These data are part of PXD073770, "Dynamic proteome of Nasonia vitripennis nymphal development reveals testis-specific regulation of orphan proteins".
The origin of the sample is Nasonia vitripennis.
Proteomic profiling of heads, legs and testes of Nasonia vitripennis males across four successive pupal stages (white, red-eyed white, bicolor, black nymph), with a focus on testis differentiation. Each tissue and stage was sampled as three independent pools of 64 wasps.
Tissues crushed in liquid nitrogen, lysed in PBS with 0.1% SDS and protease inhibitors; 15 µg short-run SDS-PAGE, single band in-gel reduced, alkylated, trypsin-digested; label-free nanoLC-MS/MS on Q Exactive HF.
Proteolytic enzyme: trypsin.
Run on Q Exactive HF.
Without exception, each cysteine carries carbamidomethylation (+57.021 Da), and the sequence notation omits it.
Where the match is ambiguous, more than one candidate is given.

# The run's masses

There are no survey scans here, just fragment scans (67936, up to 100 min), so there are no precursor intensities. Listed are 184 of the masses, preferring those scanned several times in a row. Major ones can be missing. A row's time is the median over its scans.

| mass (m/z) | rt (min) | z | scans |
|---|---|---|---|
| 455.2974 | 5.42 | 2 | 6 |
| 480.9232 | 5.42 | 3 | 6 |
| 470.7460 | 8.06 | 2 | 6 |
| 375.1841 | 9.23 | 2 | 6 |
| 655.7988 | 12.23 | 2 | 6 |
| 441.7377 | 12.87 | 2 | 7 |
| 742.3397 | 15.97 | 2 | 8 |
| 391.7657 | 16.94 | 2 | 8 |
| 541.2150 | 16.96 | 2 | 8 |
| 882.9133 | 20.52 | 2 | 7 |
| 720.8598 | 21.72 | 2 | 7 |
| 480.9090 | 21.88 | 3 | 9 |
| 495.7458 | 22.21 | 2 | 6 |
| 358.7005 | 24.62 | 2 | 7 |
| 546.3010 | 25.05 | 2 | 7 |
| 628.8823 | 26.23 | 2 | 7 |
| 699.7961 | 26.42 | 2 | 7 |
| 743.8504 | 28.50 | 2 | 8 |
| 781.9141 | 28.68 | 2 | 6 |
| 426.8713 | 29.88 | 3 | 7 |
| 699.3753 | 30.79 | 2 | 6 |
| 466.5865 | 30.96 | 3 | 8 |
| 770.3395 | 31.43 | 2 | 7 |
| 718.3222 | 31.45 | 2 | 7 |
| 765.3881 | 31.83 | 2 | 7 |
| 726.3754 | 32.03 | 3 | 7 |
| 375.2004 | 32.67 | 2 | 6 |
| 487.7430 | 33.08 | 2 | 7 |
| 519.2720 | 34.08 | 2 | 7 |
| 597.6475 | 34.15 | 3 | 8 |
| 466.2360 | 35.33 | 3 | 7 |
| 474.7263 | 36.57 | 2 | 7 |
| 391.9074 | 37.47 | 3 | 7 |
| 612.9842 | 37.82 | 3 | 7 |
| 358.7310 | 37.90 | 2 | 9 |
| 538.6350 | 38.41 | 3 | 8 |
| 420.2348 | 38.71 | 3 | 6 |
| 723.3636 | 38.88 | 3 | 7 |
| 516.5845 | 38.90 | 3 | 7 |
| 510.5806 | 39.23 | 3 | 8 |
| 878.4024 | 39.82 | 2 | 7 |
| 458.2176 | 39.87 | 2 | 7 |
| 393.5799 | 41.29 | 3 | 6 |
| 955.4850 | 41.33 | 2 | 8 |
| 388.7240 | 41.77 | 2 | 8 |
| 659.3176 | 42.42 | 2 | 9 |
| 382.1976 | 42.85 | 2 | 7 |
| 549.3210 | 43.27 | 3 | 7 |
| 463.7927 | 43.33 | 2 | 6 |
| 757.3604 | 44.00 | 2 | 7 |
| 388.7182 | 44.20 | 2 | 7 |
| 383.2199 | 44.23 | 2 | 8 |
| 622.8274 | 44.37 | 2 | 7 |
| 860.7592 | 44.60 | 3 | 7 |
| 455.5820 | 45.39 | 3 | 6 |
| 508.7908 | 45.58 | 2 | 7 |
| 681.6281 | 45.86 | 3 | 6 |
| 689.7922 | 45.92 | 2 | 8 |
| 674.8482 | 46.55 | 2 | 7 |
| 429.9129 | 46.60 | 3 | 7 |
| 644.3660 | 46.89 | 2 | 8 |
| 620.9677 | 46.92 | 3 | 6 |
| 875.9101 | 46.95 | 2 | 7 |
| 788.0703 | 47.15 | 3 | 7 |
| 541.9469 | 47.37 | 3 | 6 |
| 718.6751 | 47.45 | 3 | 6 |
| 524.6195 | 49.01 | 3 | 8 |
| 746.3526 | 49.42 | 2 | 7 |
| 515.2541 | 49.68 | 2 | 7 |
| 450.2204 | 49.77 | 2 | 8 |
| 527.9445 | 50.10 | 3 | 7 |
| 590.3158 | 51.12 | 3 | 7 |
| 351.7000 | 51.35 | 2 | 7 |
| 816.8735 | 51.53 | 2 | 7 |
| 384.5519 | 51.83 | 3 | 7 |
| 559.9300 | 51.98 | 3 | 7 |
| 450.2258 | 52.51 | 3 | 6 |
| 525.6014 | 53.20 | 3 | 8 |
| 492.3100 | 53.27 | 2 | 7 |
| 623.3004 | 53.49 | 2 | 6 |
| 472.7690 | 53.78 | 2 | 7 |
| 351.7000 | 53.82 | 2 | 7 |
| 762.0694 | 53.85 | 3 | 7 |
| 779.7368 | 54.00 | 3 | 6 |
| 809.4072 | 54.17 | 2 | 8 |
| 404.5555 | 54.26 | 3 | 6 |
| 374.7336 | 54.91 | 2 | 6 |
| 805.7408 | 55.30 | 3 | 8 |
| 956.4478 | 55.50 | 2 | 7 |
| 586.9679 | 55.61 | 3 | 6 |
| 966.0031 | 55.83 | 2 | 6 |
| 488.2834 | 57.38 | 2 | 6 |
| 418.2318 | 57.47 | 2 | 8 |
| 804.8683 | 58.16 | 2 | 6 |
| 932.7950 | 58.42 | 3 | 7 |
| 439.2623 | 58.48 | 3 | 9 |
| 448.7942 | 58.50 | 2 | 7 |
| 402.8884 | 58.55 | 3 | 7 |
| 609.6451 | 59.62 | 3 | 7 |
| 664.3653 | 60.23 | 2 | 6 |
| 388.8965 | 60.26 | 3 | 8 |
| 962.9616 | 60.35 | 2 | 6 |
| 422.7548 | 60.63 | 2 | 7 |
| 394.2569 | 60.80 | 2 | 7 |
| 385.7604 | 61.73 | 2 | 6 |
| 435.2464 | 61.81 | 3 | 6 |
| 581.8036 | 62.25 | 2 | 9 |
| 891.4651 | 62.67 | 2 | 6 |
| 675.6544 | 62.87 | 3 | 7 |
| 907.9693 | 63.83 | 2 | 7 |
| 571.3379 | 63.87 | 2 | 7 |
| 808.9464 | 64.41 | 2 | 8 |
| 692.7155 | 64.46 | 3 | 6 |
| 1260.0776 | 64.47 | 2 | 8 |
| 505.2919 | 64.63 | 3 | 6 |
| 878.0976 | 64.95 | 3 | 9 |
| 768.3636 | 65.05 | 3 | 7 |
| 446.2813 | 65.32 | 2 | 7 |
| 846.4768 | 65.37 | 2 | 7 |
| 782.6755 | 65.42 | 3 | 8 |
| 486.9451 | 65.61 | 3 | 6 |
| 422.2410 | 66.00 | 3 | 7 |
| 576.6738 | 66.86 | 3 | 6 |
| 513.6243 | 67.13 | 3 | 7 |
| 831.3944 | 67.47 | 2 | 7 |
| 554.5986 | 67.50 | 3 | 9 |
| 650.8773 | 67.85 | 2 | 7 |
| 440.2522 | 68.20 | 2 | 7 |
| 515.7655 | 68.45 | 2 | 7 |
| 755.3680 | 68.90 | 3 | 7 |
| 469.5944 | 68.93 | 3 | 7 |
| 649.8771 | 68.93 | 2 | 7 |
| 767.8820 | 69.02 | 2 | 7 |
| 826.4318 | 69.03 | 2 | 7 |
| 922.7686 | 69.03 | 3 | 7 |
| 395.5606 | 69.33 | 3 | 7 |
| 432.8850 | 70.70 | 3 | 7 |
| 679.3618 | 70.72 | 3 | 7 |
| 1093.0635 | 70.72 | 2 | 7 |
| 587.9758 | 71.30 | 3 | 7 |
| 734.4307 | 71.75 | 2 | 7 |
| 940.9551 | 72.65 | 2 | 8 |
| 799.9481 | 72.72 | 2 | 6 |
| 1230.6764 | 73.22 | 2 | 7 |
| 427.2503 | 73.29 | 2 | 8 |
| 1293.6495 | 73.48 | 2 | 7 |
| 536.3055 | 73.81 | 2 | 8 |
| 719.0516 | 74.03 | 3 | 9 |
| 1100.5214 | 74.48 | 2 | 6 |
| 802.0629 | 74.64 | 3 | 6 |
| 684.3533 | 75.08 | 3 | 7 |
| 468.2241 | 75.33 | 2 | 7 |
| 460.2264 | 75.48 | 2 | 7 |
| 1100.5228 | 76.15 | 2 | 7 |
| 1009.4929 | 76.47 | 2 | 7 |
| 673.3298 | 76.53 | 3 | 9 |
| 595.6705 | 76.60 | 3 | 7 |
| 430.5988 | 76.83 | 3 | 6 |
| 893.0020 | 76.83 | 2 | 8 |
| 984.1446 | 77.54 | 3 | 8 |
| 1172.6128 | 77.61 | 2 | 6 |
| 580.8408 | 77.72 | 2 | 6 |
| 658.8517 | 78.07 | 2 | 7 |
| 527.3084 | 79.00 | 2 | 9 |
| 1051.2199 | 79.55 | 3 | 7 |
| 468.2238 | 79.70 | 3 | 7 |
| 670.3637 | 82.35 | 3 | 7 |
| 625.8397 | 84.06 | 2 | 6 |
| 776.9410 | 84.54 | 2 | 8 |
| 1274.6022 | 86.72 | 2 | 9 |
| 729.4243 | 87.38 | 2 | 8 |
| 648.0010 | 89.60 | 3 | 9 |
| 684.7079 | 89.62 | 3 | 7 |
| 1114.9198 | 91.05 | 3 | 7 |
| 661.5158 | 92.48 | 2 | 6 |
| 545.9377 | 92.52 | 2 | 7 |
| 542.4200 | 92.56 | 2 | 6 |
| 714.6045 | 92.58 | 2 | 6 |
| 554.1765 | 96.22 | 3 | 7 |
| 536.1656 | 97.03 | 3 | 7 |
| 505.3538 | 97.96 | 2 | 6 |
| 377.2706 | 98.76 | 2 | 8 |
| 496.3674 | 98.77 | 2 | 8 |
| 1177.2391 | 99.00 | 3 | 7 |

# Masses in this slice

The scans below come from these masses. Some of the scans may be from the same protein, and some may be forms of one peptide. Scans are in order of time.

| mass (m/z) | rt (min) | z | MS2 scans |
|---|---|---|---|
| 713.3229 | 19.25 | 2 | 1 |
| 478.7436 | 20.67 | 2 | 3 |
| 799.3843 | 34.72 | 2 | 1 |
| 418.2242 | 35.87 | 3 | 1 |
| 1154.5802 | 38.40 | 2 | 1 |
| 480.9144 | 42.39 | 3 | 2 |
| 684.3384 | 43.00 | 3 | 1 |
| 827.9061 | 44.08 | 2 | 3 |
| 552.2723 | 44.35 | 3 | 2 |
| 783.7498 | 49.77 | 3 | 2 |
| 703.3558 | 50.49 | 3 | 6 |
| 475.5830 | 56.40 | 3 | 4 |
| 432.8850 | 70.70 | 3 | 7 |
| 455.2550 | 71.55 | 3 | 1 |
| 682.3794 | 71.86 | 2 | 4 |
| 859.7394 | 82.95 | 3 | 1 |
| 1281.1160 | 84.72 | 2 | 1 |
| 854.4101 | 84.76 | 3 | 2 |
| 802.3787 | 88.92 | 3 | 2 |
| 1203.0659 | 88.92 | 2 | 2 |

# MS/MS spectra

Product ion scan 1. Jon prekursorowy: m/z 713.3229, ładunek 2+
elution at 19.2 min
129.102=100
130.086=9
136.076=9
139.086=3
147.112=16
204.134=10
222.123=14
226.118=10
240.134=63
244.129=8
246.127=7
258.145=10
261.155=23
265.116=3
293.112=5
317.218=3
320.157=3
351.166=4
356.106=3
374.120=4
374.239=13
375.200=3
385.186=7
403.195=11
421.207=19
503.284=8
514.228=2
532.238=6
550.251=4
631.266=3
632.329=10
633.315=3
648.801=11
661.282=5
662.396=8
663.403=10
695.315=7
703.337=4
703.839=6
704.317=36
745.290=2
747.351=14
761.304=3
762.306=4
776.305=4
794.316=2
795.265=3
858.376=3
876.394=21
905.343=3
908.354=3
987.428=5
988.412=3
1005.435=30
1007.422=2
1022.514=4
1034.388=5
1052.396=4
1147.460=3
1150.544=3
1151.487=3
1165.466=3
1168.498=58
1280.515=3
Matched peaks: 147.112 = y1 +K | 261.155 = y2 +N | 374.239 = y3 +L | 503.284 = y4 +E | 632.329 = y5 +E | 747.351 = y6 +D | 876.394 = y7 +E | 1005.435 = y8 +E | 1168.498 = y9 +Y | 648.801 = y10++ +K | 258.145 = b2 +EK | 421.207 = b3 +Y | 550.251 = b4 +E | 794.316 = b6 +ED | 1052.396 = b8 +EE | 129.102 = y1-H2O | 130.086 = y1-NH3 | 244.129 = y2-NH3 | 858.376 = y7-H2O | 987.428 = y8-H2O | 988.412 = y8-NH3 | 240.134 = b2-H2O | 403.195 = b3-H2O | 532.238 = b4-H2O | 661.282 = b5-H2O | 776.305 = b6-H2O | 905.343 = b7-H2O | 1034.388 = b8-H2O | 631.266 = b10-H2O++ | 704.317 = parent-H2O++ | 265.116 = internal YE-CO | 293.112 = internal YE | 356.106 = internal EED-H2O | 374.120 = internal EED | 136.076 = imm. Y
What it could be:
1. EKYEEDEELNK - 0.99
From: Heat shock protein 83 (A0A7M7GKI1)

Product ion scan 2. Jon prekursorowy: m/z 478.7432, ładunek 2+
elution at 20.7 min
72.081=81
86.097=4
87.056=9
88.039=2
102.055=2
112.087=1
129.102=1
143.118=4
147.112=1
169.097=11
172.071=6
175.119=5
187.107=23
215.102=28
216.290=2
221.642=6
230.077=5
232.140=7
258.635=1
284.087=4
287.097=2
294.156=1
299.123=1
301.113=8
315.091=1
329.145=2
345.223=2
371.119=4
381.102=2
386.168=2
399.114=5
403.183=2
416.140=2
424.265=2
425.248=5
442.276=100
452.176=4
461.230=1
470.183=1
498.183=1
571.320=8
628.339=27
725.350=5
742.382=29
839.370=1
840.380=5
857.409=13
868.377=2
Matched peaks: 175.119 = y1 +R | 232.140 = y2 +G | 345.223 = y3 +L | 442.276 = y4 +P | 221.642 = y4++ | 571.320 = y5 +E | 628.339 = y6 +G | 742.382 = y7 +N | 857.409 = y8 +D | 215.102 = b2 +VD | 329.145 = b3 +N | 386.168 = b4 +G | 725.350 = b7 +EPL | 424.265 = y4-H2O | 425.248 = y4-NH3 | 840.380 = y8-NH3 | 498.183 = b5-NH3 | 187.107 = a2 | 172.071 = internal NG | 230.077 = internal DN | 287.097 = internal DNG | 301.113 = internal NGE | 416.140 = internal DNGE | 72.081 = imm. V | 86.097 = imm. L/I | 87.056 = imm. N | 88.039 = imm. D | 102.055 = imm. E | 112.087 = imm. R-NH3
What it could be:
1. VDNGEPLGR - 0.99
From: Heat shock protein 83 (A0A7M7GKI1)

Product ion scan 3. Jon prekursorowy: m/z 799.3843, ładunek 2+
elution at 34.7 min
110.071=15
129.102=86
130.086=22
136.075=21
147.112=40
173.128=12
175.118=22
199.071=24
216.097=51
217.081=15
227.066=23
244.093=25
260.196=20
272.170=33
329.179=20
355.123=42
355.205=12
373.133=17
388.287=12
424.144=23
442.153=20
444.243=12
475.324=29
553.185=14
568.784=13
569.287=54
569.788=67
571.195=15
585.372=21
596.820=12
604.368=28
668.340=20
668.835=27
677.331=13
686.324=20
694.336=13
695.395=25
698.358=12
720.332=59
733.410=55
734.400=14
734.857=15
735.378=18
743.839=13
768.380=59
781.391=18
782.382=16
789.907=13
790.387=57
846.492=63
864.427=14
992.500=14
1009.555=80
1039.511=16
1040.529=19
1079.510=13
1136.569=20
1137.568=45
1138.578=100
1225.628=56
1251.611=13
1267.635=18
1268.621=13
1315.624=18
Matched peaks: 147.112 = y1 +K | 260.196 = y2 +I | 388.287 = y3 +K | 475.324 = y4 +S | 604.368 = y5 +E | 733.410 = y6 +E | 846.492 = y7 +L | 1009.555 = y8 +Y | 1138.578 = y9 +E | 1225.628 = y10 +S | 734.857 = y12++ +DQ | 373.133 = b3 +EDQ | 129.102 = y1-H2O | 130.086 = y1-NH3 | 668.340 = y11-H2O++ | 668.835 = y11-NH3++ | 227.066 = b2-H2O | 355.123 = b3-H2O | 442.153 = b4-H2O | 571.195 = b5-H2O | 217.081 = a2 | 790.387 = parent-H2O++ | 216.097 = internal QS | 244.093 = internal DQ | 136.075 = imm. Y
What it could be:
1. EDQSEYLEESKIK - 0.99
From: Heat shock protein 83 (A0A7M7GKI1)

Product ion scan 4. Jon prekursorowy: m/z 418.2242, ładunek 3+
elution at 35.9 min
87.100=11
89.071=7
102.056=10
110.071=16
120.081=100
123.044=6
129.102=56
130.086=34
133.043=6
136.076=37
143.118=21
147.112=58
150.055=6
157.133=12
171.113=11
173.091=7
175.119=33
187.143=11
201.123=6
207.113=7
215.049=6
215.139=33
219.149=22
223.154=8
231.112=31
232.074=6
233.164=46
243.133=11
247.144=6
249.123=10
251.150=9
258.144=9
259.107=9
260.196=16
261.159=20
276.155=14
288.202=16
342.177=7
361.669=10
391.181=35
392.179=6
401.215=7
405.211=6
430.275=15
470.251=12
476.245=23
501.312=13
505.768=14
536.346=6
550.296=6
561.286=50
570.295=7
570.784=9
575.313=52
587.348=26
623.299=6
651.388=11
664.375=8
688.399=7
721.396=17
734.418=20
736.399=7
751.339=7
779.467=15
Matched peaks: 147.112 = y1 +K | 260.196 = y2 +I | 536.346 = y4 +LY | 779.467 = y6 +KD | 470.251 = y7++ +C | 505.768 = y8++ +A | 570.295 = y9++ +E | 243.133 = b2 +LE | 129.102 = y1-H2O | 130.086 = y1-NH3 | 561.286 = y9-H2O++ | 215.139 = a2 | 392.179 = internal DLY | 102.056 = imm. E | 133.043 = imm. C(cam) | 136.076 = imm. Y
What it could be:
1. LEACKDLYIK - 0.99
From: Heat shock protein 83 (A0A7M7GKI1)

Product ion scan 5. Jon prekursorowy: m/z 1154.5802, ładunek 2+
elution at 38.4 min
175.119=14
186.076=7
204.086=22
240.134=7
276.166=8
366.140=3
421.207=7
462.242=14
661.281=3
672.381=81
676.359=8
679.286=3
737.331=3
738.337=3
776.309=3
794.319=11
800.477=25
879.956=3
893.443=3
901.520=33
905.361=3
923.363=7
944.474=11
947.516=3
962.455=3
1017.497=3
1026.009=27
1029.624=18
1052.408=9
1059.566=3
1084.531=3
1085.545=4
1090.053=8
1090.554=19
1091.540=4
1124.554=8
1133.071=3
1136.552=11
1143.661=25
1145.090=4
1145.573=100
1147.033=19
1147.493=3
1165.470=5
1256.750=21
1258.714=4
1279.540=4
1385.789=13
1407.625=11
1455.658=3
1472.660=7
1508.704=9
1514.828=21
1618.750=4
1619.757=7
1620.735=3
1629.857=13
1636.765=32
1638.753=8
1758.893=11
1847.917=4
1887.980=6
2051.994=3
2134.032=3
Against scan 1, this peptide measures about 882.51 Da heavier. The peaks in common include that scan's b3, b6 and b8. Moved by the same mass: scan 1's y1 to 1029.624 (y8 here), y2 to 1143.661 (y9 here), y3 to 1256.750 (y10 here), y4 to 1385.789 (y11 here), y5 to 1514.828 (y12 here).
Matched peaks: 175.119 = y1 +R | 276.166 = y2 +T | 462.242 = y3 +W | 672.381 = y5 +PI | 800.477 = y6 +K | 901.520 = y7 +T | 1029.624 = y8 +K | 1143.661 = y9 +N | 1256.750 = y10 +L | 1385.789 = y11 +E | 1514.828 = y12 +E | 1629.857 = y13 +D | 1758.893 = y14 +E | 879.956 = y14++ | 944.474 = y15++ +E | 1026.009 = y16++ +Y | 1090.053 = y17++ +K | 421.207 = b3 +EKY | 679.286 = b5 +EE | 794.319 = b6 +D | 923.363 = b7 +E | 1052.408 = b8 +E | 1279.540 = b10 +LN | 1407.625 = b11 +K | 1636.765 = b13 +TK | 2134.032 = b17 | 1017.497 = y16-NH3++ | 240.134 = b2-H2O | 661.281 = b5-H2O | 776.309 = b6-H2O | 905.361 = b7-H2O | 1618.750 = b13-H2O | 1619.757 = b13-NH3 | 1145.573 = parent-H2O++ | 1090.554 = y17++ M+1
What it could be:
1. EKYEEDEELNKTKPIWTR - 0.99
From: Heat shock protein 83 (A0A7M7GKI1)

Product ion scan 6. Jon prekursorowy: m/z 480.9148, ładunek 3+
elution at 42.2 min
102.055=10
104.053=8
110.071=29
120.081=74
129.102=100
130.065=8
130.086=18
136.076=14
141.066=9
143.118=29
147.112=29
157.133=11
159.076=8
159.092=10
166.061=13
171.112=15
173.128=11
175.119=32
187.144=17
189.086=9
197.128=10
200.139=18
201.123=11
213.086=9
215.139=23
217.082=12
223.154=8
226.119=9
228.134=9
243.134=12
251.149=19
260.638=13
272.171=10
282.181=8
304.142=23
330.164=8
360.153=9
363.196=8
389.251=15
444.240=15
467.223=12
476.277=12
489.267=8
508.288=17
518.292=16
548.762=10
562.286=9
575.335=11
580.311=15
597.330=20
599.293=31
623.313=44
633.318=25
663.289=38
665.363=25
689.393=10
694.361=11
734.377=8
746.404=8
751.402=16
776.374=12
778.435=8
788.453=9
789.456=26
Matched peaks: 147.112 = y1 +K | 389.251 = y3 +NK | 518.292 = y4 +E | 665.363 = y5 +F | 778.435 = y6 +L | 304.142 = b2 +RM[+15.9949] | 663.289 = b5 +PFD | 776.374 = b6 +L | 129.102 = y1-H2O | 130.086 = y1-NH3 | 599.293 = b5-CH4SO | 360.153 = internal PFD | 102.055 = imm. E | 104.053 = imm. M | 120.081 = imm. F
What it could be:
1. RM[+15.9949]PFDLFENKK - 0.99
From: Heat shock protein 83 (A0A7M7GKI1)

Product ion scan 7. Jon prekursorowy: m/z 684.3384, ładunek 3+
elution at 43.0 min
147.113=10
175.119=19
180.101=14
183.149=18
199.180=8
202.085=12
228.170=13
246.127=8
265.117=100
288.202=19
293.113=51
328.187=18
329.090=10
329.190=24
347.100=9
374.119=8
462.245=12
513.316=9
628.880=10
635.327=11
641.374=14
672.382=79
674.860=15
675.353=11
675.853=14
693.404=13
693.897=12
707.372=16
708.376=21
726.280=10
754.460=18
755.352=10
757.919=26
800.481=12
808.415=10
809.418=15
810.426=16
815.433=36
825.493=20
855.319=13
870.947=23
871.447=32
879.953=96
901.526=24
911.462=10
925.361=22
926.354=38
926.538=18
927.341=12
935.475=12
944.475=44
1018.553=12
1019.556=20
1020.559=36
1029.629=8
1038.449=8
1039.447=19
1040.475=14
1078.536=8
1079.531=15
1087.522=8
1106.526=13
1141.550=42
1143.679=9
Against scan 5, the neutral mass is about 257.15 Da lighter. Shared peaks include that scan's y1, y3, y5, y6, y7, y14++ and y15++.
Matched peaks: 175.119 = y1 +R | 462.245 = y3 +WT | 672.382 = y5 +PI | 800.481 = y6 +K | 901.526 = y7 +T | 628.880 = y10++ +LNK | 693.404 = y11++ +E | 757.919 = y12++ +E | 815.433 = y13++ +D | 879.953 = y14++ +E | 944.475 = y15++ +E | 293.113 = b2 +YE | 870.947 = y14-H2O++ | 871.447 = y14-NH3++ | 935.475 = y15-H2O++ | 265.117 = a2 | 374.119 = internal EED
What it could be:
1. YEEDEELNKTKPIWTR - 0.99
From: Heat shock protein 83 (A0A7M7GKI1)
Likely also present: EGCPITPGASFTK (2+, m/z 682.83): 147.113 = y1 | 347.100 = b3 | 707.372 = y7 | 808.415 = y8 | 1018.553 = y10

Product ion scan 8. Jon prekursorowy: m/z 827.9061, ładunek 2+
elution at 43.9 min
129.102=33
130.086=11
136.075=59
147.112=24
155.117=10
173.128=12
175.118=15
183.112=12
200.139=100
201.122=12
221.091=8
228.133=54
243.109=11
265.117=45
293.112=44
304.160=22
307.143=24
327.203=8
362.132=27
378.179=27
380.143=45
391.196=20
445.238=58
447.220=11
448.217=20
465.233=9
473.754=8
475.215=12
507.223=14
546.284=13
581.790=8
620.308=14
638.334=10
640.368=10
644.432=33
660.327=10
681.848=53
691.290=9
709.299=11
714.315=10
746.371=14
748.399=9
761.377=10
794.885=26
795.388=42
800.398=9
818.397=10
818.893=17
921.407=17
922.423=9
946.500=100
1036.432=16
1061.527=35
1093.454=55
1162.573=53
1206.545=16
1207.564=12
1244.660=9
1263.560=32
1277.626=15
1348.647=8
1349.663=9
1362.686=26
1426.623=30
Matched peaks: 147.112 = y1 +K | 307.143 = y2 +C | 378.179 = y3 +A | 507.223 = y4 +E | 620.308 = y5 +L | 748.399 = y6 +K | 946.500 = y8 +PT | 473.754 = y8++ | 1061.527 = y9 +D | 1162.573 = y10 +T | 581.790 = y10++ | 638.334 = y11++ +L | 1362.686 = y12 +S | 681.848 = y12++ | 746.371 = y13++ +E | 293.112 = b2 +YE | 380.143 = b3 +S | 709.299 = b6 +LTD | 1277.626 = b11 | 1348.647 = b12 +A | 129.102 = y1-H2O | 130.086 = y1-NH3 | 362.132 = b3-H2O | 475.215 = b4-H2O | 691.290 = b6-H2O | 265.117 = a2 | 818.893 = parent-H2O++ | 173.128 = internal SL-CO | 183.112 = internal SL-H2O | 201.122 = internal SL | 327.203 = internal PTK | 640.368 = internal PTKLEA | 136.075 = imm. Y
What it could be:
1. YESLTDPTKLEACK - 0.99
From: Heat shock protein 83 (A0A7M7GKI1)
Likely also present: NIYGLGDCTNTPNSK (2+, m/z 827.38): 228.133 = b2 | 391.196 = b3 | 445.238 = y4 | 448.217 = b4 | 546.284 = y5 | 660.327 = y6 | 761.377 = y7 | 921.407 = y8 | 1036.432 = y9 | 1093.454 = y10 | 1206.545 = y11 | 1263.560 = y12 | 1426.623 = y13

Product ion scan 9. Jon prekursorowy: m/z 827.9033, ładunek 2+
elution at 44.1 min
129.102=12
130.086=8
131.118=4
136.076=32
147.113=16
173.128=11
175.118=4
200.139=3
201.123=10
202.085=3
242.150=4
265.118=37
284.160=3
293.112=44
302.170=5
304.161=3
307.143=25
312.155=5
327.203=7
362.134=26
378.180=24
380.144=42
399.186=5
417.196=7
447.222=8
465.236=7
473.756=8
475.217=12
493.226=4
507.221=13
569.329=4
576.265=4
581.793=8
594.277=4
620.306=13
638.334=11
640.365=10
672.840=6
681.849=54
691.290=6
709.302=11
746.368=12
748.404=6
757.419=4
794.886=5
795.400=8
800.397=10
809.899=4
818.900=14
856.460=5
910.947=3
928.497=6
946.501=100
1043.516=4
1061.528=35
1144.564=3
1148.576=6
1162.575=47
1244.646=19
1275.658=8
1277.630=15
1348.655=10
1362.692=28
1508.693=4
The same precursor as scan 8 and at about the same time. Shared peaks include scan 8's y8++, y9, y10, y10++, y11++, y12, y12++ and y13++.
Matched peaks: 147.113 = y1 +K | 307.143 = y2 +C | 378.180 = y3 +A | 507.221 = y4 +E | 620.306 = y5 +L | 748.404 = y6 +K | 946.501 = y8 +PT | 473.756 = y8++ | 1061.528 = y9 +D | 1162.575 = y10 +T | 581.793 = y10++ | 1275.658 = y11 +L | 638.334 = y11++ | 1362.692 = y12 +S | 681.849 = y12++ | 746.368 = y13++ +E | 293.112 = b2 +YE | 380.144 = b3 +S | 493.226 = b4 +L | 594.277 = b5 +T | 709.302 = b6 +D | 1148.576 = b10 | 1277.630 = b11 +E | 1348.655 = b12 +A | 1508.693 = b13 +C | 129.102 = y1-H2O | 130.086 = y1-NH3 | 928.497 = y8-H2O | 465.236 = y8-NH3++ | 1043.516 = y9-H2O | 1144.564 = y10-H2O | 672.840 = y12-H2O++ | 362.134 = b3-H2O | 475.217 = b4-H2O | 576.265 = b5-H2O | 691.290 = b6-H2O | 265.118 = a2 | 818.900 = parent-H2O++ | 173.128 = internal SL-CO | 201.123 = internal SL | 284.160 = internal SLT-H2O | 302.170 = internal SLT | 327.203 = internal PTK | 417.196 = internal SLTD | 569.329 = internal PTKLE | 640.365 = internal PTKLEA | 136.076 = imm. Y
What it could be:
1. YESLTDPTKLEACK - 0.99
From: Heat shock protein 83 (A0A7M7GKI1)

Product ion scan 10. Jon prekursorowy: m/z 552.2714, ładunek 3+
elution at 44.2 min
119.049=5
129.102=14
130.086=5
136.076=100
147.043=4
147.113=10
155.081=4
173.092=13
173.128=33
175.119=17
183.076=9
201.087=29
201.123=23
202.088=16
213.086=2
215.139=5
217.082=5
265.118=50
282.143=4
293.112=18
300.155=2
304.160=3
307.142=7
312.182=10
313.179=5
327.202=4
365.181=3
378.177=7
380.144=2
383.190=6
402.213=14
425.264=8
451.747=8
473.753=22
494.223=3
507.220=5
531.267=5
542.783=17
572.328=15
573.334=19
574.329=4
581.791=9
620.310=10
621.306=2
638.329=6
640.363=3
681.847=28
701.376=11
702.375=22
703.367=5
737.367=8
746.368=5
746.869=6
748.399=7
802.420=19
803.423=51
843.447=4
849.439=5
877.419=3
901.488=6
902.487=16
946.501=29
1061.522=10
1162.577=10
The same neutral mass as scan 9, at another charge and at about the same time. The peaks in common include that scan's y8, y8++, y9, y10, y10++, y11++, y12++ and y13++.
Matched peaks: 147.113 = y1 +K | 307.142 = y2 +C | 378.177 = y3 +A | 507.220 = y4 +E | 620.310 = y5 +L | 748.399 = y6 +K | 849.439 = y7 +T | 946.501 = y8 +P | 473.753 = y8++ | 1061.522 = y9 +D | 531.267 = y9++ | 1162.577 = y10 +T | 581.791 = y10++ | 638.329 = y11++ +L | 681.847 = y12++ +S | 746.368 = y13++ +E | 293.112 = b2 +YE | 380.144 = b3 +S | 129.102 = y1-H2O | 130.086 = y1-NH3 | 737.367 = y13-H2O++ | 265.118 = a2 | 173.128 = internal SL-CO | 201.123 = internal SL | 213.086 = internal DP | 215.139 = internal LT | 217.082 = internal ES | 327.202 = internal PTK | 640.363 = internal PTKLEA | 136.076 = imm. Y | 746.869 = y13++ M+1
What it could be:
1. YESLTDPTKLEACK - 0.99
From: Heat shock protein 83 (A0A7M7GKI1)
Likely also present: EAVTEFLHR (2+, m/z 551.28): 175.119 = y1 | 201.087 = b2 | 300.155 = b3 | 572.328 = y4 | 802.420 = y6 | 901.488 = y7

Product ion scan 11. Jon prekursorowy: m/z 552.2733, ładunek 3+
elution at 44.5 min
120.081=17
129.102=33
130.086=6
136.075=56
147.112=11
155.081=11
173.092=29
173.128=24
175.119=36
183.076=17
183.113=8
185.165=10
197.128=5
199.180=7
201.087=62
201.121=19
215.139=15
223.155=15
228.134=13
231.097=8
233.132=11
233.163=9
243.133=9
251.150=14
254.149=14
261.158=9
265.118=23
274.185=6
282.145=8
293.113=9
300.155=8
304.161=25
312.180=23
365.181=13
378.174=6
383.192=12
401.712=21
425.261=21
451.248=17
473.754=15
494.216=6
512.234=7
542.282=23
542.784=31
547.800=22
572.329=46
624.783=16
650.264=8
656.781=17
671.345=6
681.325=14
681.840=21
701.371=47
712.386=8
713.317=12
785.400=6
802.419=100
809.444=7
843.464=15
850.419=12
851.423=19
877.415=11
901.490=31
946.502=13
Same neutral mass as scan 8, at another charge. The peaks in common include scan 8's b2, y1, y8 and y8++.
Matched peaks: 147.112 = y1 +K | 946.502 = y8 | 473.754 = y8++ | 293.113 = b2 +YE | 129.102 = y1-H2O | 130.086 = y1-NH3 | 265.118 = a2 | 136.075 = imm. Y
What it could be:
1. YESLTDPTKLEACK - 0.90
From: Heat shock protein 83 (A0A7M7GKI1)
Likely also present: EAVTEFLHR (2+, m/z 551.28): 175.119 = y1 | 201.087 = b2 | 300.155 = b3 | 312.180 = y2 | 425.261 = y3 | 572.329 = y4 | 701.371 = y5 | 802.419 = y6 | 901.490 = y7

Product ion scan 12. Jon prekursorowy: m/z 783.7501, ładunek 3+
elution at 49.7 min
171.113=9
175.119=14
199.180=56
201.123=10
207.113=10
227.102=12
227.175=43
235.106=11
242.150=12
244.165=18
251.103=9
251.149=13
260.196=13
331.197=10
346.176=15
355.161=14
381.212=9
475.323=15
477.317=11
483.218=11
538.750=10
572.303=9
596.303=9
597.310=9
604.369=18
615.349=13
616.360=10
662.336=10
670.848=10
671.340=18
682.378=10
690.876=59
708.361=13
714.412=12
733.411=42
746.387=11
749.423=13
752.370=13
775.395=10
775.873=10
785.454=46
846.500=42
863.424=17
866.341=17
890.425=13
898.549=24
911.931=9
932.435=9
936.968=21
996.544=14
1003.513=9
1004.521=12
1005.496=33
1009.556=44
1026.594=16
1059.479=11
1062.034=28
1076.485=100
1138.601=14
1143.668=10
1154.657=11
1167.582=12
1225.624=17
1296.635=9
Against scan 3, this peptide measures about 751.47 Da heavier. Recurring here: scan 3's y2, y4, y5, y6, y7, y8, y9 and y10.
Matched peaks: 260.196 = y2 +IK | 475.323 = y4 +SK | 604.369 = y5 +E | 733.411 = y6 +E | 846.500 = y7 +L | 1009.556 = y8 +Y | 1138.601 = y9 +E | 1225.624 = y10 +S | 863.424 = y14++ | 936.968 = y15++ +F | 1005.496 = y16++ +H | 1062.034 = y17++ +L | 708.361 = y17+++ | 227.175 = b2 +II | 477.317 = b4 +LH | 996.544 = b8 | 670.848 = b11++ +QSE | 752.370 = b12++ +Y | 597.310 = b10-H2O++ | 662.336 = b11-NH3++ | 199.180 = a2 | 251.149 = internal LH
What it could be:
1. IILHFKEDQSEYLEESKIK - 0.99
From: Heat shock protein 83 (A0A7M7GKI1)

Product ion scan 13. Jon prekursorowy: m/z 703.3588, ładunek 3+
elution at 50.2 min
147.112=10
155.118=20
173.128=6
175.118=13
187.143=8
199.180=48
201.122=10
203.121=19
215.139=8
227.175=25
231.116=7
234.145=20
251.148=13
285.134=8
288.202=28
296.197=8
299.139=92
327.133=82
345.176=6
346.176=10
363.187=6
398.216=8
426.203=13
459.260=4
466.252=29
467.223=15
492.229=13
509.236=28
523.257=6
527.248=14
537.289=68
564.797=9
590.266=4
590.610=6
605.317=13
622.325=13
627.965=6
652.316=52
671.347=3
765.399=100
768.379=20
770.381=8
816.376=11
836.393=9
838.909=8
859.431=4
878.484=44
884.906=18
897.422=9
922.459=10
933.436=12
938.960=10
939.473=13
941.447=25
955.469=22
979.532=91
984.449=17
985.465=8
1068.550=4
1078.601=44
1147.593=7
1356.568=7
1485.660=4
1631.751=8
Against scan 12, this peptide measures about 241.17 Da lighter. The peaks in common include that scan's b2. Shifted by that mass: that scan's y4 to 234.145 (y2 here), y5 to 363.187 (y3 here), y6 to 492.229 (y4 here), y7 to 605.317 (y5 here), y8 to 768.379 (y6 here).
Matched peaks: 147.112 = y1 +K | 234.145 = y2 +S | 363.187 = y3 +E | 492.229 = y4 +E | 605.317 = y5 +L | 768.379 = y6 +Y | 897.422 = y7 +E | 984.449 = y8 +S | 1356.568 = y11 +EDQ | 1631.751 = y13 +FK | 816.376 = y13++ | 884.906 = y14++ +H | 941.447 = y15++ +L | 627.965 = y15+++ | 227.175 = b2 +II | 345.176 = y3-H2O | 979.532 = b8-NH3 | 199.180 = a2 | 398.216 = internal LHF
What it could be:
1. IILHFKEDQSEYLEESK - 0.99
From: Heat shock protein 83 (A0A7M7GKI1)
Likely also present: YYVTIIDAPGHR (2+, m/z 702.87): 175.118 = y1 | 327.133 = b2 | 426.203 = b3 | 466.252 = y4 | 527.248 = b4 | 537.289 = y5 | 652.316 = y6 | 765.399 = y7 | 878.484 = y8 | 1078.601 = y10

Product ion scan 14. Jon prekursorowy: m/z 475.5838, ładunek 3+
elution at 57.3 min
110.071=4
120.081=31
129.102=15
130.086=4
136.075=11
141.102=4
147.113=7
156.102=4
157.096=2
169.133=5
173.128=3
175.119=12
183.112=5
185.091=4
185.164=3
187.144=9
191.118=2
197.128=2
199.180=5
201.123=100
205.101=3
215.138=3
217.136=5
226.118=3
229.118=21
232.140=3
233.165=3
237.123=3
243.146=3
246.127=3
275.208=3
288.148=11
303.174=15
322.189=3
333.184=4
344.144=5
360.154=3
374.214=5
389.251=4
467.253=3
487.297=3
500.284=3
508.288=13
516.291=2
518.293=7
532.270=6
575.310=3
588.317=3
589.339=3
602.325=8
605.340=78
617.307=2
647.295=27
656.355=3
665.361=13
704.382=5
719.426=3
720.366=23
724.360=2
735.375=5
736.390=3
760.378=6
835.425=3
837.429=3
Compared with scan 6, the neutral mass is about 15.99 Da lighter. The peaks in common include that scan's y1, y3, y4 and y5. Shifted by that mass: scan 6's b2 to 288.148, b5 to 647.295, b6 to 760.378.
Matched peaks: 147.113 = y1 +K | 275.208 = y2 +K | 389.251 = y3 +N | 518.293 = y4 +E | 665.361 = y5 +F | 333.184 = y5++ | 288.148 = b2 +RM | 532.270 = b4 +PF | 647.295 = b5 +D | 760.378 = b6 +L | 129.102 = y1-H2O | 130.086 = y1-NH3 | 500.284 = y4-H2O | 360.154 = internal PFD | 120.081 = imm. F
What it could be:
1. RMPFDLFENKK - 0.99
From: Heat shock protein 83 (A0A7M7GKI1)
Likely also present: DIDPSVFR (2+, m/z 474.74): 175.119 = y1 | 229.118 = b2 | 322.189 = y2 | 344.144 = b3 | 508.288 = y4 | 605.340 = y5 | 720.366 = y6

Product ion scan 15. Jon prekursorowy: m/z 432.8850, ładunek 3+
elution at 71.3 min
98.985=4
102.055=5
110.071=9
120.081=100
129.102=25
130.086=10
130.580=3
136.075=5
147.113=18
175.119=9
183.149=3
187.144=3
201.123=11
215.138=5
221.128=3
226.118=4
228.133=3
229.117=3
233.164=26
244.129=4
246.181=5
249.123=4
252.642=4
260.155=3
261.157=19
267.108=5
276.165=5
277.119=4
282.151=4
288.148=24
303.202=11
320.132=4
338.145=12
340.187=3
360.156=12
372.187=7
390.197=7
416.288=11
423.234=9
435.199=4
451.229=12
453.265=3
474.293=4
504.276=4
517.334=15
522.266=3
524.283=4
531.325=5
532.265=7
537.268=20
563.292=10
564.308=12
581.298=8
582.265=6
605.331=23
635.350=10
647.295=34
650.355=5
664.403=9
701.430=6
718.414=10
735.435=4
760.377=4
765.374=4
Relative to scan 14, the neutral mass is about 128.10 Da lighter. Shared peaks include that scan's b2, b4, b5, b6 and y1. Moved by the same mass: scan 14's y3 to 261.157 (y2 here), y4 to 390.197 (y3 here), y5 to 537.268 (y4 here).
Matched peaks: 147.113 = y1 +K | 261.157 = y2 +N | 390.197 = y3 +E | 537.268 = y4 +F | 650.355 = y5 +L | 765.374 = y6 +D | 288.148 = b2 +RM | 532.265 = b4 +PF | 647.295 = b5 +D | 760.377 = b6 +L | 129.102 = y1-H2O | 130.086 = y1-NH3 | 244.129 = y2-NH3 | 372.187 = y3-H2O | 260.155 = a2 | 504.276 = a4 | 201.123 = internal DL-CO | 229.117 = internal DL | 249.123 = internal FE-CO | 277.119 = internal FE | 360.156 = internal PFD | 102.055 = imm. E | 120.081 = imm. F
What it could be:
1. RMPFDLFENK - 0.99
From: Heat shock protein 83 (A0A7M7GKI1)
Likely also present: EHALLAFTLGVK (3+, m/z 433.59): 246.181 = y2 | 267.108 = b2 | 303.202 = y3 | 338.145 = b3 | 416.288 = y4 | 451.229 = b4 | 517.334 = y5 | 564.308 = b5 | 635.350 = b6 | 664.403 = y6 | 735.435 = y7

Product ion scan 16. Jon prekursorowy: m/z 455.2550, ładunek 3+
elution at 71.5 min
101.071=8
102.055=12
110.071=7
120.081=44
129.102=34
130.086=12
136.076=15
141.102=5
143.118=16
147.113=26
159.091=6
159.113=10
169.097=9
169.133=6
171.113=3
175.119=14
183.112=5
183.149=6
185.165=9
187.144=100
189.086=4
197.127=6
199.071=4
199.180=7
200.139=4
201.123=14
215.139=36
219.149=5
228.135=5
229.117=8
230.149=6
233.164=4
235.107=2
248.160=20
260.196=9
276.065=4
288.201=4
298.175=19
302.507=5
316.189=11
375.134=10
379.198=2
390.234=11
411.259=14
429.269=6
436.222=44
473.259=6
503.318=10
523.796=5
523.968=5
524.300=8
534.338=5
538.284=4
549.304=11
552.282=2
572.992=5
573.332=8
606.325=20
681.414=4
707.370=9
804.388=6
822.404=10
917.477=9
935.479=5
Matched peaks: 147.113 = y1 +K | 248.160 = y2 +T | 379.198 = y3 +M | 436.222 = y4 +G | 549.304 = y5 +I | 606.325 = y6 +G | 707.370 = y7 +T | 822.404 = y8 +D | 935.479 = y9 +I | 215.139 = b2 +TL | 316.189 = b3 +T | 429.269 = b4 +I | 129.102 = y1-H2O | 130.086 = y1-NH3 | 230.149 = y2-H2O | 804.388 = y8-H2O | 917.477 = y9-H2O | 197.127 = b2-H2O | 298.175 = b3-H2O | 411.259 = b4-H2O | 187.144 = a2 | 143.118 = internal GI-CO | 171.113 = internal GI | 201.123 = internal ID-CO | 228.135 = internal GIG | 229.117 = internal ID
What it could be:
1. TLTIIDTGIGMTK - 0.99
From: Heat shock protein 83 (A0A7M7GKI1)

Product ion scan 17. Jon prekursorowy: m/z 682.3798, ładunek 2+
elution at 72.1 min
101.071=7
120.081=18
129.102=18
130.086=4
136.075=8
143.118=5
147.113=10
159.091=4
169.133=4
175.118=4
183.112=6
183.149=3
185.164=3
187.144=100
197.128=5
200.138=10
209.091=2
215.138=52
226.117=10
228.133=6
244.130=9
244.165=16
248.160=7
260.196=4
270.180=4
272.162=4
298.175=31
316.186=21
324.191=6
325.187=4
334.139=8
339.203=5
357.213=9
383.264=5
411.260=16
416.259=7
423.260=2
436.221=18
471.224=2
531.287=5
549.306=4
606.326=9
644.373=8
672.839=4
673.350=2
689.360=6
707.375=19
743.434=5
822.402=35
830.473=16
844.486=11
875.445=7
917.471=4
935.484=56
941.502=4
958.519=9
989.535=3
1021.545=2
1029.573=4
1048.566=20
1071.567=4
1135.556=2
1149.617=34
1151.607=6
The same neutral mass as scan 16, in a different charge state. Recurring here: that scan's y1, y2, y4, y5, y6, y7, y8 and y9.
Matched peaks: 147.113 = y1 +K | 248.160 = y2 +T | 436.221 = y4 +GM | 549.306 = y5 +I | 606.326 = y6 +G | 707.375 = y7 +T | 822.402 = y8 +D | 935.484 = y9 +I | 1048.566 = y10 +I | 1149.617 = y11 +T | 215.138 = b2 +TL | 316.186 = b3 +T | 129.102 = y1-H2O | 130.086 = y1-NH3 | 689.360 = y7-H2O | 917.471 = y9-H2O | 197.128 = b2-H2O | 298.175 = b3-H2O | 411.260 = b4-H2O | 187.144 = a2 | 228.133 = internal GIG | 272.162 = internal TGI
What it could be:
1. TLTIIDTGIGMTK - 0.99
From: Heat shock protein 83 (A0A7M7GKI1)
Likely also present: ADFAQSVIDAGIR (2+, m/z 681.85): 175.118 = y1 | 334.139 = b3 | 416.259 = y4 | 531.287 = y5 | 644.373 = y6 | 743.434 = y7 | 830.473 = y8 | 1029.573 = y10

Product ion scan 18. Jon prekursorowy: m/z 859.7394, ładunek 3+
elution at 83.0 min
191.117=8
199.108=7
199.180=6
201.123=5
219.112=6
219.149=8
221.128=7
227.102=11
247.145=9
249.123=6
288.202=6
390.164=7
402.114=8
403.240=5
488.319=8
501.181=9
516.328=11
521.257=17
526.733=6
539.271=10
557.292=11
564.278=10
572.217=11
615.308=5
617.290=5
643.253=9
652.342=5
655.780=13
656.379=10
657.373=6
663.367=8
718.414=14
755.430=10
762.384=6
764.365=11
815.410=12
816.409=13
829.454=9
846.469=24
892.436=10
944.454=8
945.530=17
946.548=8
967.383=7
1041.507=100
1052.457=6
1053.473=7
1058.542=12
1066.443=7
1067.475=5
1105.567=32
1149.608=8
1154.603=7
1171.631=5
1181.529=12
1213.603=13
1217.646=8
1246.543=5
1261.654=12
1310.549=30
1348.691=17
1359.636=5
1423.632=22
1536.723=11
Matched peaks: 539.271 = y4 | 652.342 = y5 +L | 815.410 = y6 +Y | 944.454 = y7 +E | 1041.507 = y8 +P | 521.257 = y8++ | 1154.603 = y9 +I | 403.240 = b3 +RVF | 516.328 = b4 +I | 663.367 = b5 +M[+15.9949] | 892.436 = b7 +DN | 1052.457 = b8 +C | 526.733 = b8++ | 1181.529 = b9 +E | 1310.549 = b10 +E | 655.780 = b10++ | 1423.632 = b11 +L | 1536.723 = b12 +I | 1246.543 = b10-CH4SO | 1359.636 = b11-CH4SO | 199.108 = internal PE-CO | 219.149 = internal VF-CO | 227.102 = internal PE | 247.145 = internal VF | 390.164 = internal PEY | 617.290 = internal PEYLN | 764.365 = internal PEYLNF
What it could be:
1. RVFIM[+15.9949]DNCEELIPEYLNFMK - 0.90
From: Heat shock protein 83 (A0A7M7GKI1)

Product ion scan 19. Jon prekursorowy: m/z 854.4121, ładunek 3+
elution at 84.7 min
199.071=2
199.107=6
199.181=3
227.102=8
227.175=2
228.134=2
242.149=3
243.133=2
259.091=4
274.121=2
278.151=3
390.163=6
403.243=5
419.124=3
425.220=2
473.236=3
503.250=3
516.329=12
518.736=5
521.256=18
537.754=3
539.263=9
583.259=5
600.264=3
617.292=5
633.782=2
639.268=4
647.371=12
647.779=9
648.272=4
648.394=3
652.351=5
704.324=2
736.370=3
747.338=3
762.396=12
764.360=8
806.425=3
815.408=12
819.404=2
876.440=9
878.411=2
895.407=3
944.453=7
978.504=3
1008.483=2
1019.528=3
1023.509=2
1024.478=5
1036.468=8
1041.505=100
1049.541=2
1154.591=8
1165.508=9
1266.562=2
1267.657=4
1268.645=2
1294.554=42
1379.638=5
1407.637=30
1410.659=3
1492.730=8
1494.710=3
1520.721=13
Against scan 18, the neutral mass is about 15.98 Da lighter. Shared peaks include that scan's b4, y4, y5, y6, y7, y8, y8++ and y9. Shifted by that mass, divided by the ion's charge: scan 18's b5 to 647.371, b7 to 876.440, b8 to 1036.468, b8++ to 518.736, b10 to 1294.554.
Matched peaks: 278.151 = y2 +MK | 425.220 = y3 +F | 539.263 = y4 +N | 652.351 = y5 +L | 815.408 = y6 +Y | 944.453 = y7 +E | 1041.505 = y8 +P | 521.256 = y8++ | 1154.591 = y9 +I | 403.243 = b3 +RVF | 516.329 = b4 +I | 647.371 = b5 +M | 762.396 = b6 +D | 876.440 = b7 +N | 1036.468 = b8 +C | 518.736 = b8++ | 1165.508 = b9 +E | 583.259 = b9++ | 1294.554 = b10 +E | 647.779 = b10++ | 1407.637 = b11 +L | 704.324 = b11++ | 1520.721 = b12 +I | 1024.478 = y8-NH3 | 639.268 = b10-NH3++ | 1266.562 = a10 | 1379.638 = a11 | 1492.730 = a12 | 199.107 = internal PE-CO | 199.181 = internal LI-CO | 227.102 = internal PE | 227.175 = internal LI | 228.134 = internal LN | 243.133 = internal EL | 259.091 = internal EE | 390.163 = internal PEY | 419.124 = internal CEE | 503.250 = internal IPEY | 617.292 = internal PEYLN | 764.360 = internal PEYLNF
What it could be:
1. RVFIMDNCEELIPEYLNFMK - 0.99
From: Heat shock protein 83 (A0A7M7GKI1)

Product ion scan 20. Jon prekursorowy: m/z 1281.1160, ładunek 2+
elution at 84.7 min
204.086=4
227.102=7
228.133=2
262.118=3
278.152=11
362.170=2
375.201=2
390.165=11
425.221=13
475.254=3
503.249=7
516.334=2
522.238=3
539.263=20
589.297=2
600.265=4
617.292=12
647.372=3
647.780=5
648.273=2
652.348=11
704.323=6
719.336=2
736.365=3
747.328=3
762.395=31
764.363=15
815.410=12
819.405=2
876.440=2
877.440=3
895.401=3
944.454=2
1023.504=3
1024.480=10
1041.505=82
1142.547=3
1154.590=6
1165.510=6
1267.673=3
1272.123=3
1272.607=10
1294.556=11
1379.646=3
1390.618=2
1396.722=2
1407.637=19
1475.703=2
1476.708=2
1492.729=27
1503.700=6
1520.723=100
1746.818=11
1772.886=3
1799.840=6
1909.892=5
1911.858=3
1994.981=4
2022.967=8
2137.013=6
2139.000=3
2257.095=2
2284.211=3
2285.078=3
The same neutral mass as scan 19, at another charge and at about the same time. The peaks in common include scan 19's y2, y3, y4, y5, y6, y7, y8 and y9.
Matched peaks: 278.152 = y2 +MK | 425.221 = y3 +F | 539.263 = y4 +N | 652.348 = y5 +L | 815.410 = y6 +Y | 944.454 = y7 +E | 1041.505 = y8 +P | 1154.590 = y9 +I | 1267.673 = y10 +L | 1396.722 = y11 +E | 1799.840 = y14 +NCE | 516.334 = b4 | 647.372 = b5 +M | 762.395 = b6 +D | 876.440 = b7 +N | 1165.510 = b9 +CE | 1294.556 = b10 +E | 647.780 = b10++ | 1407.637 = b11 +L | 704.323 = b11++ | 1520.723 = b12 +I | 1746.818 = b14 +PE | 1909.892 = b15 +Y | 2022.967 = b16 +L | 2137.013 = b17 +N | 1142.547 = b18++ +F | 522.238 = y4-NH3 | 1023.504 = y8-H2O | 1024.480 = y8-NH3 | 1390.618 = b11-NH3 | 1503.700 = b12-NH3 | 1379.646 = a11 | 1492.729 = a12 | 1994.981 = a16 | 1272.607 = parent-NH3++ | 227.102 = internal PE | 228.133 = internal LN | 262.118 = internal NF | 375.201 = internal LNF | 390.165 = internal PEY | 503.249 = internal IPEY | 617.292 = internal PEYLN | 764.363 = internal PEYLNF
What it could be:
1. RVFIMDNCEELIPEYLNFMK - 0.99
From: Heat shock protein 83 (A0A7M7GKI1)

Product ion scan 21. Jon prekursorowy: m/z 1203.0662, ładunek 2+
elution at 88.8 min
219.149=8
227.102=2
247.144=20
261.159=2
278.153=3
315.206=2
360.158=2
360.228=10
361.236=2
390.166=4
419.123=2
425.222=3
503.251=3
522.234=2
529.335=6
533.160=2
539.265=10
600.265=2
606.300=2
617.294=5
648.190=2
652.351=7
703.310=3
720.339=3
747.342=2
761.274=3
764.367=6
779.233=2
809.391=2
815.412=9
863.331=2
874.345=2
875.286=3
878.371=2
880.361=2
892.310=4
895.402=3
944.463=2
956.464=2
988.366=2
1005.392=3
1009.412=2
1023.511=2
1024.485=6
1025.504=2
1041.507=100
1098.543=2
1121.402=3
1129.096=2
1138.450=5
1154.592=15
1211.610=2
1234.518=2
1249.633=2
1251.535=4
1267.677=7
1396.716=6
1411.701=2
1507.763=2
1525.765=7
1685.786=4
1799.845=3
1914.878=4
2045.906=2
Compared with scan 19, the neutral mass is about 156.10 Da lighter. The peaks in common include that scan's y2, y3, y4, y5, y6, y7, y8 and y9. Moved by the same mass: scan 19's b3 to 247.144 (b2 here), b4 to 360.228 (b3 here), b6 to 606.300 (b5 here), b7 to 720.339 (b6 here), b8 to 880.361 (b7 here).
Matched peaks: 278.153 = y2 +MK | 425.222 = y3 +F | 539.265 = y4 +N | 652.351 = y5 +L | 815.412 = y6 +Y | 944.463 = y7 +E | 1041.507 = y8 +P | 1154.592 = y9 +I | 1267.677 = y10 +L | 1396.716 = y11 +E | 1525.765 = y12 +E | 1685.786 = y13 +C | 1799.845 = y14 +N | 1914.878 = y15 +D | 2045.906 = y16 +M | 247.144 = b2 +VF | 360.228 = b3 +I | 606.300 = b5 +MD | 720.339 = b6 +N | 880.361 = b7 +C | 1009.412 = b8 +E | 1138.450 = b9 +E | 1251.535 = b10 +L | 522.234 = y4-NH3 | 1024.485 = y8-NH3 | 1507.763 = y12-H2O | 703.310 = b6-NH3 | 1234.518 = b10-NH3 | 219.149 = a2 | 227.102 = internal PE | 261.159 = internal FI | 360.158 = internal IMD | 390.166 = internal PEY | 419.123 = internal CEE | 503.251 = internal IPEY | 617.294 = internal PEYLN
What it could be:
1. VFIMDNCEELIPEYLNFMK - 0.99
From: Heat shock protein 83 (A0A7M7GKI1)

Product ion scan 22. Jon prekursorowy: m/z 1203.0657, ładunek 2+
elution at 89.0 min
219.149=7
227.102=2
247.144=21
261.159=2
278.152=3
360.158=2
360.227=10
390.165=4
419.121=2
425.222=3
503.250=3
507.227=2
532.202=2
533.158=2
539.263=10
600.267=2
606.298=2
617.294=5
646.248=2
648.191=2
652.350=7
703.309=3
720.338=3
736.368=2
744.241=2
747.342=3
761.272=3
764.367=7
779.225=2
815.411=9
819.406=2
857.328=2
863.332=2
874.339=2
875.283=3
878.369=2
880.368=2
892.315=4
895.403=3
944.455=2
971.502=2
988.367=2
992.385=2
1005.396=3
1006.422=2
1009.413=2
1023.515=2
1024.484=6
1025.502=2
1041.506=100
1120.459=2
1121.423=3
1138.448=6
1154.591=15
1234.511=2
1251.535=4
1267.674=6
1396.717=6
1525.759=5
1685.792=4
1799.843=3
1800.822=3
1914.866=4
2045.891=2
The same precursor as scan 21 and at about the same time. The peaks in common include scan 21's y9, y10, y11, y12, y13, y14, y15 and y16.
Matched peaks: 278.152 = y2 +MK | 425.222 = y3 +F | 539.263 = y4 +N | 652.350 = y5 +L | 815.411 = y6 +Y | 944.455 = y7 +E | 1041.506 = y8 +P | 1154.591 = y9 +I | 1267.674 = y10 +L | 1396.717 = y11 +E | 1525.759 = y12 +E | 1685.792 = y13 +C | 1799.843 = y14 +N | 1914.866 = y15 +D | 2045.891 = y16 +M | 247.144 = b2 +VF | 360.227 = b3 +I | 606.298 = b5 +MD | 720.338 = b6 +N | 880.368 = b7 +C | 1009.413 = b8 +E | 1138.448 = b9 +E | 1251.535 = b10 +L | 1024.484 = y8-NH3 | 703.309 = b6-NH3 | 992.385 = b8-NH3 | 1121.423 = b9-NH3 | 1234.511 = b10-NH3 | 219.149 = a2 | 227.102 = internal PE | 261.159 = internal FI | 360.158 = internal IMD | 390.165 = internal PEY | 419.121 = internal CEE | 503.250 = internal IPEY | 507.227 = internal FIMD | 617.294 = internal PEYLN
What it could be:
1. VFIMDNCEELIPEYLNFMK - 0.99
From: Heat shock protein 83 (A0A7M7GKI1)

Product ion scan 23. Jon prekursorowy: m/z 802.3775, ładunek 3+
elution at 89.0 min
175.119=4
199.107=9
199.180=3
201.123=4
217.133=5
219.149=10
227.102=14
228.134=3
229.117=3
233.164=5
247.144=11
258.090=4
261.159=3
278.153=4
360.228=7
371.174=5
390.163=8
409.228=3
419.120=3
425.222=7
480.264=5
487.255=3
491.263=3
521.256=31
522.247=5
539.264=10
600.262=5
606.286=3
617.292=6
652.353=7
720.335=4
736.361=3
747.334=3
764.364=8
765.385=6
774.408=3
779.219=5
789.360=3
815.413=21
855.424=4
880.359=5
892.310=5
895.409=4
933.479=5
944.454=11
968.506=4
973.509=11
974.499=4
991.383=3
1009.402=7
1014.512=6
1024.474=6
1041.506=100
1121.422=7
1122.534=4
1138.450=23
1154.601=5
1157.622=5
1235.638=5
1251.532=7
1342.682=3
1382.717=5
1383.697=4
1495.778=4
Same neutral mass as scan 22, in a different charge state and at about the same time. Shared peaks include that scan's y2, y3, y4, y5, y6, y7, y8 and y9.
Matched peaks: 278.153 = y2 +MK | 425.222 = y3 +F | 539.264 = y4 +N | 652.353 = y5 +L | 815.413 = y6 +Y | 944.454 = y7 +E | 1041.506 = y8 +P | 521.256 = y8++ | 1154.601 = y9 +I | 247.144 = b2 +VF | 360.228 = b3 +I | 491.263 = b4 +M | 606.286 = b5 +D | 720.335 = b6 +N | 880.359 = b7 +C | 1009.402 = b8 +E | 1138.450 = b9 +E | 1251.532 = b10 +L | 522.247 = y4-NH3 | 1024.474 = y8-NH3 | 991.383 = b8-H2O | 1121.422 = b9-NH3 | 219.149 = a2 | 199.107 = internal PE-CO | 227.102 = internal PE | 228.134 = internal LN | 233.164 = internal FI-CO | 261.159 = internal FI | 390.163 = internal PEY | 419.120 = internal CEE | 617.292 = internal PEYLN | 764.364 = internal PEYLNF
What it could be:
1. VFIMDNCEELIPEYLNFMK - 0.99
From: Heat shock protein 83 (A0A7M7GKI1)

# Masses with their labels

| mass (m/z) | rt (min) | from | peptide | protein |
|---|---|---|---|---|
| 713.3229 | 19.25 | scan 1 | EKYEEDEELNK | Heat shock protein 83 (A0A7M7GKI1) |
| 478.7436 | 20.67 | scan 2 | VDNGEPLGR | Heat shock protein 83 (A0A7M7GKI1) |
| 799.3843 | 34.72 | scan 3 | EDQSEYLEESKIK | Heat shock protein 83 (A0A7M7GKI1) |
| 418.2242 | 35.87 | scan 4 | LEACKDLYIK | Heat shock protein 83 (A0A7M7GKI1) |
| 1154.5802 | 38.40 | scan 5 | EKYEEDEELNKTKPIWTR | Heat shock protein 83 (A0A7M7GKI1) |
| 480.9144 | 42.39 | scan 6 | RM[+15.9949]PFDLFENKK | Heat shock protein 83 (A0A7M7GKI1) |
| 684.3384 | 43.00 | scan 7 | YEEDEELNKTKPIWTR | Heat shock protein 83 (A0A7M7GKI1) |
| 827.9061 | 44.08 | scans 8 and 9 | YESLTDPTKLEACK | Heat shock protein 83 (A0A7M7GKI1) |
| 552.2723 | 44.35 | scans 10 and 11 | YESLTDPTKLEACK | Heat shock protein 83 (A0A7M7GKI1) |
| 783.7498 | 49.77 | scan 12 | IILHFKEDQSEYLEESKIK | Heat shock protein 83 (A0A7M7GKI1) |
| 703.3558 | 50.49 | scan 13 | IILHFKEDQSEYLEESK | Heat shock protein 83 (A0A7M7GKI1) |
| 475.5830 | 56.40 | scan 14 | RMPFDLFENKK | Heat shock protein 83 (A0A7M7GKI1) |
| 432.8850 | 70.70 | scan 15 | RMPFDLFENK | Heat shock protein 83 (A0A7M7GKI1) |
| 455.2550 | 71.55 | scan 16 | TLTIIDTGIGMTK | Heat shock protein 83 (A0A7M7GKI1) |
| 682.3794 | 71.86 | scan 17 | TLTIIDTGIGMTK | Heat shock protein 83 (A0A7M7GKI1) |
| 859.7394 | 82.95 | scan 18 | RVFIM[+15.9949]DNCEELIPEYLNFMK | Heat shock protein 83 (A0A7M7GKI1) |
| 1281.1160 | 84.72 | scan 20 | RVFIMDNCEELIPEYLNFMK | Heat shock protein 83 (A0A7M7GKI1) |
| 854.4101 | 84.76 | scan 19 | RVFIMDNCEELIPEYLNFMK | Heat shock protein 83 (A0A7M7GKI1) |
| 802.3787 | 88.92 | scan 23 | VFIMDNCEELIPEYLNFMK | Heat shock protein 83 (A0A7M7GKI1) |
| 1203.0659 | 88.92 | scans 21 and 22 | VFIMDNCEELIPEYLNFMK | Heat shock protein 83 (A0A7M7GKI1) |

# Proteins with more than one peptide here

- Scans 1, 2, 3, 4, 5, 6, 7, 8, 9, 10, 11, 12, 13, 14, 15, 16, 17, 18, 19, 20, 21, 22 and 23: 14 peptides of Heat shock protein 83 (A0A7M7GKI1). These scans cover residues 60-78, 87-99, 173-181, 185-203, 274-291, 338-348 and 359-378 of its 723 residues.